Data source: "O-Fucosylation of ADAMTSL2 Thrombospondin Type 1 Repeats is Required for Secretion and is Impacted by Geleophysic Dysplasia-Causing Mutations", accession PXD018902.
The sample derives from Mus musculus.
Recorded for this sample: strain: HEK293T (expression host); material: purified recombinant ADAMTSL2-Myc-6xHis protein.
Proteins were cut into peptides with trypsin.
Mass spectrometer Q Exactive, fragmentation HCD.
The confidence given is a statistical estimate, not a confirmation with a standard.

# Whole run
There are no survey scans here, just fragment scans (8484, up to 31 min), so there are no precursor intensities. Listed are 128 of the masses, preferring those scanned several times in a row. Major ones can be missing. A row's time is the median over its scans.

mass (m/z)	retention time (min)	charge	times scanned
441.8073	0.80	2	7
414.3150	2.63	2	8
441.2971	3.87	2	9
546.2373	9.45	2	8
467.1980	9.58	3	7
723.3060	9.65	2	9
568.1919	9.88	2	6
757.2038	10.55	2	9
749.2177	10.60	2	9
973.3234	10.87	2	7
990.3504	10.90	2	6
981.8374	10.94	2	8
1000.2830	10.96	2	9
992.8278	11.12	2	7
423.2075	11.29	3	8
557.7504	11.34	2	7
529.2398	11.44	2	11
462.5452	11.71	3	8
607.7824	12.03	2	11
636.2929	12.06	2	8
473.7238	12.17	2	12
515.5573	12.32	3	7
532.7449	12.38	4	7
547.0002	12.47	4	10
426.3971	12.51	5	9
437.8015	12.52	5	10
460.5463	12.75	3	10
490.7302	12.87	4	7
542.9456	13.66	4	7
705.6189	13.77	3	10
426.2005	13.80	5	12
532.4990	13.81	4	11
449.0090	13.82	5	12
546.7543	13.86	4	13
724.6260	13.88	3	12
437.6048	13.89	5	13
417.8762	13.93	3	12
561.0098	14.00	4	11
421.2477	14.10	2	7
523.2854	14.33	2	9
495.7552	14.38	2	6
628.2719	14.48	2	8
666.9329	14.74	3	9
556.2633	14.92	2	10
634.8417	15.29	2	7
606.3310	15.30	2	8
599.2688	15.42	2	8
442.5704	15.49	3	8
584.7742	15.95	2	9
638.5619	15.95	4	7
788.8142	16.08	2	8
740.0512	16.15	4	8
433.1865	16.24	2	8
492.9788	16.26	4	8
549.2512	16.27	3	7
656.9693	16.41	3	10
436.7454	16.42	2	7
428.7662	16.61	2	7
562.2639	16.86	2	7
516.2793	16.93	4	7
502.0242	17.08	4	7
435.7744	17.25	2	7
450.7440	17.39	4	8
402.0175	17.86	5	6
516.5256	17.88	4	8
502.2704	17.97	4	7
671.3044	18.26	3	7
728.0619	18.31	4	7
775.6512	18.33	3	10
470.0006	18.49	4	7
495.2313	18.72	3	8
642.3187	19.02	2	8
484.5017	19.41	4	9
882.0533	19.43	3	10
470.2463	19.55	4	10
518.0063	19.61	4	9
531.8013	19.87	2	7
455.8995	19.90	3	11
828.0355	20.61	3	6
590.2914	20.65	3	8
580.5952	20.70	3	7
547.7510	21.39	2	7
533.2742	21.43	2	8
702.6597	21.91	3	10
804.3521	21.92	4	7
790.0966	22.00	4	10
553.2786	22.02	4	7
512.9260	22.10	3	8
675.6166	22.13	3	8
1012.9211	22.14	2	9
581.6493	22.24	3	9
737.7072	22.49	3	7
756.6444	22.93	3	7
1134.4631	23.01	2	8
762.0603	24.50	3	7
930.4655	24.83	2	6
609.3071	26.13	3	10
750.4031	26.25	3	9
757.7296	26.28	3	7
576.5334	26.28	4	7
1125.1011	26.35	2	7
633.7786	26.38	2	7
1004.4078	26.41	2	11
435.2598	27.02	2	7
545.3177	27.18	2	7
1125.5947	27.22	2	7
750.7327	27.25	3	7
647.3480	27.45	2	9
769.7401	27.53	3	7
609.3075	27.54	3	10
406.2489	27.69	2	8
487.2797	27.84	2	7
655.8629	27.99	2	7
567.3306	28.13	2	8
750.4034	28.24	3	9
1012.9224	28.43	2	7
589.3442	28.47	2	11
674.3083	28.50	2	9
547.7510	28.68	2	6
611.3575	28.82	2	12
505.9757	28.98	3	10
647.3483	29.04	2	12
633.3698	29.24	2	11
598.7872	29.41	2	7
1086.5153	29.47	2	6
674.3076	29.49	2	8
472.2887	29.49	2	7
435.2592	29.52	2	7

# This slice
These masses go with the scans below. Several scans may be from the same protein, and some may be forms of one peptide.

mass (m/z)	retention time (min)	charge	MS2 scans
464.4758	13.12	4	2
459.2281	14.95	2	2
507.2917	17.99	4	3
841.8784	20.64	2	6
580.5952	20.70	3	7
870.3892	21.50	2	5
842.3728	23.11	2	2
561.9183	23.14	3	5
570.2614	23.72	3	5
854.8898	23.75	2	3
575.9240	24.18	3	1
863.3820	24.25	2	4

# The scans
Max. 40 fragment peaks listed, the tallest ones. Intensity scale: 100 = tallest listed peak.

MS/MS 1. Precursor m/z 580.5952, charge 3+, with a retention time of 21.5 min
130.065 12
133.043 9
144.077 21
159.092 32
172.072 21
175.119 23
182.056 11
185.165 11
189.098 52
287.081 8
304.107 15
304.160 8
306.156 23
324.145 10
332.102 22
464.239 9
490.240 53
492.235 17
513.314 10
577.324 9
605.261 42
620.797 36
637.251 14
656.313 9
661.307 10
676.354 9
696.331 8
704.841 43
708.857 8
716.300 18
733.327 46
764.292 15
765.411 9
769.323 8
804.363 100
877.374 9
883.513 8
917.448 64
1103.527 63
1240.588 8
Likeliest peptide: [Carbamidomethyl]-NC[Carbamidomethyl]PAHWLAQDWER (good)
Protein: ADAMTS-like protein 2 (Adamtsl2, Q7TSK7)
Labelled peaks:
y1 175.119
y2 304.160
y3 490.240
y5 733.327
y6 804.363
y7 917.448
y8 1103.527
y9 1240.588
y9(2+) 620.797
y10(2+) 656.313
y11(2+) 704.841
b1 172.072
b2 332.102
b5 637.251
y5-17 716.300
y11-17(2+) 696.331
a1 144.077
a2 304.107
int PAH 306.156
int HW 324.145
int PAHW 492.235
int PAHWLA 676.354
Imm-C(cam) 133.043
Imm-W 159.092

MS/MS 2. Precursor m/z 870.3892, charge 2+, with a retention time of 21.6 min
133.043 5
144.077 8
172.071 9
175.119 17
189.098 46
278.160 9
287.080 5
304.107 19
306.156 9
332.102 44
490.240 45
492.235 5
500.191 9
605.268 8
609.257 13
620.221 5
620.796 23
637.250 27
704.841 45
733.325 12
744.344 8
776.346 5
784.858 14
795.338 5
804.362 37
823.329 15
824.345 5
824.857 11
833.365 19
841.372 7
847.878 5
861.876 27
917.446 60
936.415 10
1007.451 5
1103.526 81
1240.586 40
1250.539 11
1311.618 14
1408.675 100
Same neutral mass as scan 1, at another charge and at about the same time. Recurring here: that scan's y3, y5, y6, y7, y8, y9, y9(2+) and y11(2+).
Likeliest peptide: [Carbamidomethyl]-NC[Carbamidomethyl]PAHWLAQDWER (good)
Protein: ADAMTS-like protein 2 (Adamtsl2, Q7TSK7)
Labelled peaks:
y1 175.119
y3 490.240
y4 605.268
y5 733.325
y6 804.362
y7 917.446
y8 1103.526
y9 1240.586
y9(2+) 620.796
y10 1311.618
y11 1408.675
y11(2+) 704.841
y12(2+) 784.858
b1 172.071
b2 332.102
b4 500.191
b5 637.250
b6 823.329
b7 936.415
b8 1007.451
b10 1250.539
y12-17(2+) 776.346
b5-17 620.221
a1 144.077
a2 304.107
a5 609.257
a6 795.338
p-17(2+) 861.876
int PAH 306.156
int PAHW 492.235
Imm-C(cam) 133.043

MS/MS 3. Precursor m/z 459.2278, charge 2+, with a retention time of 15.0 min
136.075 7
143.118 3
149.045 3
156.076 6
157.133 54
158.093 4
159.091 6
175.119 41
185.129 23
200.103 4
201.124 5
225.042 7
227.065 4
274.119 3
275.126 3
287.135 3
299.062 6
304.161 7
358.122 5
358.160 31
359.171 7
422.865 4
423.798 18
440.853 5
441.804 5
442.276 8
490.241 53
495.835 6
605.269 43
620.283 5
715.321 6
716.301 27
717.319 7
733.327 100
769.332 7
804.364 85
Against scan 1, this peptide measures about 822.32 Da lighter. Shared peaks include that scan's y1, y2, y3, y5 and y6.
Likeliest peptide: LAQDWER (firm)
Protein: ADAMTS-like protein 2 (Adamtsl2, Q7TSK7)
Labelled peaks:
y1 175.119
y2 304.161
y3 490.241
y4 605.269
y5 733.327
y6 804.364
b2 185.129
y1-17 158.093
y2-17 287.135
y5-18 715.321
y5-17 716.301
y5-18(2+) 358.160
a2 157.133
int AQ 200.103
Imm-W 159.091

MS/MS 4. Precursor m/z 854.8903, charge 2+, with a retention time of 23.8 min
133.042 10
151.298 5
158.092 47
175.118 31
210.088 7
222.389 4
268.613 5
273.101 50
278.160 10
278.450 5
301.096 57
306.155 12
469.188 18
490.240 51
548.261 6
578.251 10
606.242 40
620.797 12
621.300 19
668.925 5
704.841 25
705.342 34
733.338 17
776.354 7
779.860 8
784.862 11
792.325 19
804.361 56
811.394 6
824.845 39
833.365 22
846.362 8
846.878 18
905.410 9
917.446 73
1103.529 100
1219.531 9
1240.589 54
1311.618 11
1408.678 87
Against scan 1, this peptide measures about 31.00 Da lighter. Recurring here: that scan's y1, y3, y6, y7, y8, y9, y9(2+) and y11(2+). Moved by the same mass: scan 1's b2 to 301.096, b5 to 606.242.
Likeliest peptide: [Delta:H(2)C(2)]-NC[Carbamidomethyl]PAHWLAQDWER (good)
Protein: ADAMTS-like protein 2 (Adamtsl2, Q7TSK7)
Labelled peaks:
y1 175.118
y3 490.240
y6 804.361
y7 917.446
y8 1103.529
y9 1240.589
y9(2+) 620.797
y10 1311.618
y11 1408.678
y11(2+) 704.841
y12(2+) 784.862
b2 301.096
b4 469.188
b5 606.242
b6 792.325
b7 905.410
b10 1219.531
y1-17 158.092
y12-17(2+) 776.354
a2 273.101
a5 578.251
p-17(2+) 846.362
int PAH 306.155
Imm-C(cam) 133.042
y11(2+) iso1 705.342

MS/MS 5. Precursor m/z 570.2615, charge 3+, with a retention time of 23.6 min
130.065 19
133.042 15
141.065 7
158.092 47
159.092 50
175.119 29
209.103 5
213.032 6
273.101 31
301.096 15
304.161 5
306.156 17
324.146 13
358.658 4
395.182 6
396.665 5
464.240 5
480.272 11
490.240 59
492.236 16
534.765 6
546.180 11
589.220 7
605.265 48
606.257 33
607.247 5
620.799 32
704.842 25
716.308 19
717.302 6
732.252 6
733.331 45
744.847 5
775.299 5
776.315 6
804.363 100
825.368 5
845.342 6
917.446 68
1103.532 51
Same neutral mass as scan 4, in a different charge state and at about the same time. Shared peaks include that scan's b2, y1, y3, y6, y7, y8, y9(2+) and y11(2+).
Likeliest peptide: [Delta:H(2)C(2)]-NC[Carbamidomethyl]PAHWLAQDWER (good)
Protein: ADAMTS-like protein 2 (Adamtsl2, Q7TSK7)
Labelled peaks:
y1 175.119
y2 304.161
y3 490.240
y4 605.265
y5 733.331
y6 804.363
y7 917.446
y8 1103.532
y9(2+) 620.799
y11(2+) 704.842
b1 141.065
b2 301.096
b6(2+) 396.665
y1-17 158.092
b5-17 589.220
b6-17 775.299
a2 273.101
int AH 209.103
int PAH 306.156
int HW 324.146
int AHW 395.182
int PAHW 492.236
Imm-C(cam) 133.042
Imm-W 159.092

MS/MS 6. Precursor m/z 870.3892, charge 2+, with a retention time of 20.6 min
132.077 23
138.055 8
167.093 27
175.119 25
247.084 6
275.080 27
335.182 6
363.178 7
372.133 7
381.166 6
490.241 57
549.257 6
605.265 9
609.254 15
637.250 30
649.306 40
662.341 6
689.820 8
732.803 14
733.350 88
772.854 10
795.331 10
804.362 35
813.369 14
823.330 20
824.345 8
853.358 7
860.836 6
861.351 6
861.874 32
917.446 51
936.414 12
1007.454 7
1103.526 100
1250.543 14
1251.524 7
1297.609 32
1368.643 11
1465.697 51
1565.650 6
Same precursor as scan 2. A modification may sit on another residue here, which would move the fragments between the two sites. Recurring here: that scan's b8, b10, y1, y3, y4, y6, y7 and y8.
Likeliest peptide: NC[Carbamidomethyl]PAH[Carbamidomethyl]WLAQDWER (good)
Protein: ADAMTS-like protein 2 (Adamtsl2, Q7TSK7)
Labelled peaks:
y1 175.119
y3 490.241
y4 605.265
y6 804.362
y7 917.446
y8 1103.526
y9 1297.609
y9(2+) 649.306
y10 1368.643
y11 1465.697
y11(2+) 733.350
y12(2+) 813.369
b2 275.080
b3 372.133
b5 637.250
b6 823.330
b7 936.414
b8 1007.454
b10 1250.543
b12 1565.650
a2 247.084
a5 609.254
a6 795.331
p-17(2+) 861.874
int PAH[Carbamidomethyl] 363.178
int H[Carbamidomethyl]W 381.166
int PAH[Carbamidomethyl]W 549.257
int PAH[Carbamidomethyl]WL 662.341

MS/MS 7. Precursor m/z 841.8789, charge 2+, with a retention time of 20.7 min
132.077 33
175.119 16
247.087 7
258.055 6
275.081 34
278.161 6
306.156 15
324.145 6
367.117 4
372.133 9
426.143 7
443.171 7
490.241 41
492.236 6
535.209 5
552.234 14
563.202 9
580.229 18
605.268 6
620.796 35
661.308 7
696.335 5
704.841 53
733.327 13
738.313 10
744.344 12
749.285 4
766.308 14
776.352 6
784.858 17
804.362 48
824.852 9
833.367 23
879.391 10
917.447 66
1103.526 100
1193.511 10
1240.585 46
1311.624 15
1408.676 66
Relative to scan 1, the neutral mass is about 57.02 Da lighter. Recurring here: scan 1's y3, y5, y6, y7, y8, y9, y9(2+) and y11(2+). Moved by the same mass: scan 1's b2 to 275.081, b5 to 580.229.
Likeliest peptide: NC[Carbamidomethyl]PAHWLAQDWER (firm)
Protein: ADAMTS-like protein 2 (Adamtsl2, Q7TSK7)
Labelled peaks:
y1 175.119
y3 490.241
y4 605.268
y5 733.327
y6 804.362
y7 917.447
y8 1103.526
y9 1240.585
y9(2+) 620.796
y10 1311.624
y11 1408.676
y11(2+) 704.841
y12(2+) 784.858
b2 275.081
b3 372.133
b4 443.171
b5 580.229
b6 766.308
b7 879.391
b10 1193.511
y11-17(2+) 696.335
b2-17 258.055
b4-17 426.143
b5-17 563.202
b6-17 749.285
a2 247.087
a5 552.234
a6 738.313
p-17(2+) 833.367
int PAH 306.156
int HW 324.145
int PAHW 492.236

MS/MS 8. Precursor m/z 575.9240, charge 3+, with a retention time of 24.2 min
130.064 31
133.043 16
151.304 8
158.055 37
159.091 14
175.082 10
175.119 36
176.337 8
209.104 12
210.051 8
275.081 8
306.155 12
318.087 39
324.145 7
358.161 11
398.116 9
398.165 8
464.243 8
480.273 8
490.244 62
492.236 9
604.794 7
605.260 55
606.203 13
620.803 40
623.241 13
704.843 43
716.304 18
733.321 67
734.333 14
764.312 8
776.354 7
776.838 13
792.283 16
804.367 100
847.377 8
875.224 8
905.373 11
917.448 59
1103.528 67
Relative to scan 1, the neutral mass is about 14.01 Da lighter. The peaks in common include that scan's y1, y3, y5, y6, y7, y8, y9(2+) and y11(2+). Moved by the same mass: scan 1's b1 to 158.055, b2 to 318.087, b5 to 623.241.
Likeliest peptide: [Carbamyl]-NC[Carbamidomethyl]PAHWLAQDWER (good)
Protein: ADAMTS-like protein 2 (Adamtsl2, Q7TSK7)
Labelled peaks:
y1 175.119
y3 490.244
y4 605.260
y5 733.321
y6 804.367
y7 917.448
y8 1103.528
y9(2+) 620.803
y11(2+) 704.843
b1 158.055
b2 318.087
b5 623.241
y5-17 716.304
y5-18(2+) 358.161
y12-17(2+) 776.354
b3-17 398.116
b5-17 606.203
b6-17 792.283
b7-17 905.373
int AH 209.104
int PAH 306.155
int HW 324.145
int PAHW 492.236
Imm-C(cam) 133.043
Imm-W 159.091

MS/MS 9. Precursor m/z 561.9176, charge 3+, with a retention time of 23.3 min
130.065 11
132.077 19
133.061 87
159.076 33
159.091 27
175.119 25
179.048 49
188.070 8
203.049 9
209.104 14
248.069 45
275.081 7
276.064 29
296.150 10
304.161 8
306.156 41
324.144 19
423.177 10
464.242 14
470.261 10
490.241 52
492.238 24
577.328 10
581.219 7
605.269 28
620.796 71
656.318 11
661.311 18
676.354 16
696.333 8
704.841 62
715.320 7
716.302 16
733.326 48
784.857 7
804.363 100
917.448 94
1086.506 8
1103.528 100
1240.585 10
Relative to scan 7, this peptide measures about 0.99 Da heavier. The peaks in common include that scan's y5, y6, y7, y8, y9, y9(2+), y11(2+) and y12(2+). Moved by the same mass: scan 7's b2 to 276.064, b5 to 581.219.
Likeliest peptide: N[Deamidated]C[Carbamidomethyl]PAHWLAQDWER (firm)
Protein: ADAMTS-like protein 2 (Adamtsl2, Q7TSK7)
Labelled peaks:
y1 175.119
y2 304.161
y3 490.241
y4 605.269
y5 733.326
y6 804.363
y7 917.448
y8 1103.528
y9 1240.585
y9(2+) 620.796
y10(2+) 656.318
y11(2+) 704.841
y12(2+) 784.857
b2 276.064
b5 581.219
y5-18 715.320
y5-17 716.302
y8-17 1086.506
y11-17(2+) 696.333
a2 248.069
int AH 209.104
int HW-28 296.150
int PAH 306.156
int HW 324.144
int PAHW 492.238
int PAHWLA 676.354
Imm-W 159.091

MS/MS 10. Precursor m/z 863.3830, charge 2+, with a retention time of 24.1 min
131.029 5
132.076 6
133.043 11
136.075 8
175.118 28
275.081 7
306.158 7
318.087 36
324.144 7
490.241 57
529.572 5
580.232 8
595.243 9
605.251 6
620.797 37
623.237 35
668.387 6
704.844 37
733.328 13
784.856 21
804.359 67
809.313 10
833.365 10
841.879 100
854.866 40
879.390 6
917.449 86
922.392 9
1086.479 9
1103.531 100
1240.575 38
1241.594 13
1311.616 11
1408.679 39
Same neutral mass as scan 8, at another charge and at about the same time. Recurring here: that scan's y1, y3, y5, y6, y7, y8, y9(2+) and y11(2+).
Likeliest peptide: [Carbamyl]-NC[Carbamidomethyl]PAHWLAQDWER (good)
Protein: ADAMTS-like protein 2 (Adamtsl2, Q7TSK7)
Labelled peaks:
y1 175.118
y3 490.241
y5 733.328
y6 804.359
y7 917.449
y8 1103.531
y9 1240.575
y9(2+) 620.797
y10 1311.616
y11 1408.679
y11(2+) 704.844
y12(2+) 784.856
b2 318.087
b5 623.237
b6 809.313
b7 922.392
a5 595.243
p-17(2+) 854.866
int PAH 306.158
int HW 324.144
Imm-C(cam) 133.043

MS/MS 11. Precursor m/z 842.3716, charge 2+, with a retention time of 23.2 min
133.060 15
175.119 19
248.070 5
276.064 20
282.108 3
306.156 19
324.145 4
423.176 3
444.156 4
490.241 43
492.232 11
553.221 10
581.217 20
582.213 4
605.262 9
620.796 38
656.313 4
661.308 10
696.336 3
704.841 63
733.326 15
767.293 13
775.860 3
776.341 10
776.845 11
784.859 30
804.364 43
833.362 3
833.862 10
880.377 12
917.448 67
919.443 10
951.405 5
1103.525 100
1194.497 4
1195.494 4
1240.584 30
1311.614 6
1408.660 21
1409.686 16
The same neutral mass as scan 9, in a different charge state and at about the same time. Recurring here: that scan's y6, y7, y8, y9, y9(2+), y10(2+), y11(2+) and y12(2+).
Likeliest peptide: N[Deamidated]C[Carbamidomethyl]PAHWLAQDWER (firm)
Protein: ADAMTS-like protein 2 (Adamtsl2, Q7TSK7)
Labelled peaks:
y1 175.119
y3 490.241
y4 605.262
y5 733.326
y6 804.364
y7 917.448
y8 1103.525
y9 1240.584
y9(2+) 620.796
y10 1311.614
y10(2+) 656.313
y11 1408.660
y11(2+) 704.841
y12(2+) 784.859
b2 276.064
b4 444.156
b5 581.217
b6 767.293
b7 880.377
b8 951.405
b10 1194.497
y11-17(2+) 696.336
y12-18(2+) 775.860
y12-17(2+) 776.341
a2 248.070
a5 553.221
p-18(2+) 833.362
p-17(2+) 833.862
int PAH 306.156
int HW 324.145
int PAHW 492.232
y12-17(2+) iso1 776.845
b10 iso1 1195.494

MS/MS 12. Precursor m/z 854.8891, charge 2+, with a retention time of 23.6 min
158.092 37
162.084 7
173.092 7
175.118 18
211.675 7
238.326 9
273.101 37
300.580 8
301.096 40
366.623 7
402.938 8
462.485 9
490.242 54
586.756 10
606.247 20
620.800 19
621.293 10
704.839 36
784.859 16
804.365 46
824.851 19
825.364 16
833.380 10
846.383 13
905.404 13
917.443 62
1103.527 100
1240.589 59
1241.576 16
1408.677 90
Same neutral mass as scan 5, at another charge and at about the same time. Recurring here: that scan's b2, y1, y3, y6, y7, y8, y9(2+) and y11(2+).
Likeliest peptide: [Delta:H(2)C(2)]-NC[Carbamidomethyl]PAHWLAQDWER (good)
Protein: ADAMTS-like protein 2 (Adamtsl2, Q7TSK7)
Labelled peaks:
y1 175.118
y3 490.242
y6 804.365
y7 917.443
y8 1103.527
y9 1240.589
y9(2+) 620.800
y11 1408.677
y11(2+) 704.839
y12(2+) 784.859
b2 301.096
b5 606.247
b7 905.404
y1-17 158.092
a2 273.101
p-17(2+) 846.383

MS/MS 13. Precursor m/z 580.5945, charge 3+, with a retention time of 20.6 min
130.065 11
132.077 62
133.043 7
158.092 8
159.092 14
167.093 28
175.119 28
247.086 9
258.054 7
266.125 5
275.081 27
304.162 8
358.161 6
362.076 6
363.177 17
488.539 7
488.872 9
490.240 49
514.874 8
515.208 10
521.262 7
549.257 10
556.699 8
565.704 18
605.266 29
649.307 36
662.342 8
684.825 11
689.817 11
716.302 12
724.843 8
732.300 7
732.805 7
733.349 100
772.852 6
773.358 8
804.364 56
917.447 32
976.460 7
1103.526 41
Same precursor as scan 1. A modification may sit on another residue here, which would move the fragments between the two sites. Shared peaks include that scan's y1, y2, y3, y6, y7 and y8.
Likeliest peptide: NC[Carbamidomethyl]PAH[Carbamidomethyl]WLAQDWER (good)
Protein: ADAMTS-like protein 2 (Adamtsl2, Q7TSK7)
Labelled peaks:
y1 175.119
y2 304.162
y3 490.240
y4 605.266
y6 804.364
y7 917.447
y8 1103.526
y9(2+) 649.307
y10(2+) 684.825
y11(2+) 733.349
b2 275.081
y1-17 158.092
y5-17 716.302
y5-18(2+) 358.161
y11-17(2+) 724.843
b2-17 258.054
a2 247.086
int AH[Carbamidomethyl] 266.125
int PAH[Carbamidomethyl] 363.177
int PAH[Carbamidomethyl]W 549.257
int PAH[Carbamidomethyl]WL 662.342
Imm-C(cam) 133.043
Imm-W 159.092

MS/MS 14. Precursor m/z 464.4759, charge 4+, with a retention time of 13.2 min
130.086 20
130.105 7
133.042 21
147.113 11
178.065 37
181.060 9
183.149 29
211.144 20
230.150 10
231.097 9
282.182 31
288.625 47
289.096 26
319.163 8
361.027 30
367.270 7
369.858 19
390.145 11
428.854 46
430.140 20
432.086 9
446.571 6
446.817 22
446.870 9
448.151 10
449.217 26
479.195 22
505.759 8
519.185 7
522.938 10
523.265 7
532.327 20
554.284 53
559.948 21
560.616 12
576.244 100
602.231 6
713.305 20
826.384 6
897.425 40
Likeliest peptide: C[Carbamidomethyl]QTETKPLAIHPC[Carbamidomethyl]GDK (firm)
Protein: ADAMTS-like protein 2 (Adamtsl2, Q7TSK7)
Labelled peaks:
y1 147.113
y3 319.163
y4 479.195
y5 576.244
y5(2+) 288.625
y6 713.305
y7 826.384
y8 897.425
y8(2+) 449.217
y9(2+) 505.759
y10(2+) 554.284
y10(3+) 369.858
y14(3+) 522.938
b2 289.096
b3 390.145
b4 519.185
y1-17 130.086
y4-18(2+) 231.097
a1 133.042
int PL-28 183.149
int PL 211.144
int TK 230.150
int PLA 282.182
int PC[Carbamidomethyl]GD 430.140
int PLAIH 532.327

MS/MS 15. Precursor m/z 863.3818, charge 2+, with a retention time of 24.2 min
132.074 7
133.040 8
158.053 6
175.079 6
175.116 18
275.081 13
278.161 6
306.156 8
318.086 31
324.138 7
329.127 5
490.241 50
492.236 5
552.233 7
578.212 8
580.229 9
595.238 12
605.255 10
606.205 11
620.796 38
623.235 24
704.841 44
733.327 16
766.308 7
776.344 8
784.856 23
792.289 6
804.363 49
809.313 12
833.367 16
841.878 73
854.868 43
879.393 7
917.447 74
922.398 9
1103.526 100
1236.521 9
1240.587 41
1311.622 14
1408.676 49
Same neutral mass as scan 8, in a different charge state and at about the same time. The peaks in common include that scan's b5, y3, y5, y6, y7, y8, y9(2+) and y11(2+).
Likeliest peptide: [Carbamyl]-NC[Carbamidomethyl]PAHWLAQDWER (good)
Protein: ADAMTS-like protein 2 (Adamtsl2, Q7TSK7)
Labelled peaks:
y3 490.241
y5 733.327
y6 804.363
y7 917.447
y8 1103.526
y9 1240.587
y9(2+) 620.796
y10 1311.622
y11 1408.676
y11(2+) 704.841
y12(2+) 784.856
b1 158.053
b2 318.086
b5 623.235
b6 809.313
b7 922.398
b10 1236.521
y12-17(2+) 776.344
b5-17 606.205
b6-17 792.289
a5 595.238
p-17(2+) 854.868
int PAH 306.156
int C[Carbamidomethyl]PA 329.127
int PAHW 492.236

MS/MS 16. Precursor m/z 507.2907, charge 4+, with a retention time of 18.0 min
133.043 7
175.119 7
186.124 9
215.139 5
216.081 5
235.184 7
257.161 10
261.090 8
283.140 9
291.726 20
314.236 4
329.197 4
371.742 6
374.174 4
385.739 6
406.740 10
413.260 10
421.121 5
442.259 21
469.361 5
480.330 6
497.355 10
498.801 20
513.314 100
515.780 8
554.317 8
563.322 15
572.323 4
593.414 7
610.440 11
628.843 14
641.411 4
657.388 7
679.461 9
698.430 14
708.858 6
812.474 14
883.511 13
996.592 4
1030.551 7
Likeliest peptide: KRLVLC[Carbamidomethyl]MELANGKPQIR (firm)
Protein: ADAMTS-like protein 2 (Adamtsl2, Q7TSK7)
Labelled peaks:
y1 175.119
y4 513.314
y4(2+) 257.161
y5 641.411
y6 698.430
y7 812.474
y7(2+) 406.740
y8 883.511
y8(2+) 442.259
y9 996.592
y9(2+) 498.801
y10(2+) 563.322
y11(2+) 628.843
y12(2+) 708.858
b4 497.355
b5 610.440
b6(2+) 385.739
b8 1030.551
b8(2+) 515.780
b9(2+) 572.323
y10-18(2+) 554.317
b4-17 480.330
b5-17 593.414
a4 469.361
int GK 186.124
int ME 261.090
int MEL 374.174
int C[Carbamidomethyl]ME 421.121
Imm-C(cam) 133.043

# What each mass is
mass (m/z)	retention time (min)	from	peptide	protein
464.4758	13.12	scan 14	C[Carbamidomethyl]QTETKPLAIHPC[Carbamidomethyl]GDK	Adamtsl2
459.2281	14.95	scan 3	LAQDWER	Adamtsl2
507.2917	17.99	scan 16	KRLVLC[Carbamidomethyl]MELANGKPQIR	Adamtsl2
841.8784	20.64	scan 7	NC[Carbamidomethyl]PAHWLAQDWER	Adamtsl2
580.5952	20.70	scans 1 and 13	NC[Carbamidomethyl]PAH[Carbamidomethyl]WLAQDWER	Adamtsl2
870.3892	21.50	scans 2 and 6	NC[Carbamidomethyl]PAH[Carbamidomethyl]WLAQDWER	Adamtsl2
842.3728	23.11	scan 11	N[Deamidated]C[Carbamidomethyl]PAHWLAQDWER	Adamtsl2
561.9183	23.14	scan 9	N[Deamidated]C[Carbamidomethyl]PAHWLAQDWER	Adamtsl2
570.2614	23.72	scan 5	[Delta:H(2)C(2)]-NC[Carbamidomethyl]PAHWLAQDWER	Adamtsl2
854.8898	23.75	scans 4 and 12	[Delta:H(2)C(2)]-NC[Carbamidomethyl]PAHWLAQDWER	Adamtsl2
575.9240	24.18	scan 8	[Carbamyl]-NC[Carbamidomethyl]PAHWLAQDWER	Adamtsl2
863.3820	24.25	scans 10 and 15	[Carbamyl]-NC[Carbamidomethyl]PAHWLAQDWER	Adamtsl2

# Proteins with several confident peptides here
- Scans 1, 2, 3, 4, 5, 6, 7, 8, 9, 10, 11, 12, 13, 14, 15 and 16: 4 peptides of ADAMTS-like protein 2 (Adamtsl2, Q7TSK7). These scans cover residues 783-811 and 822-838 of its 957 residues.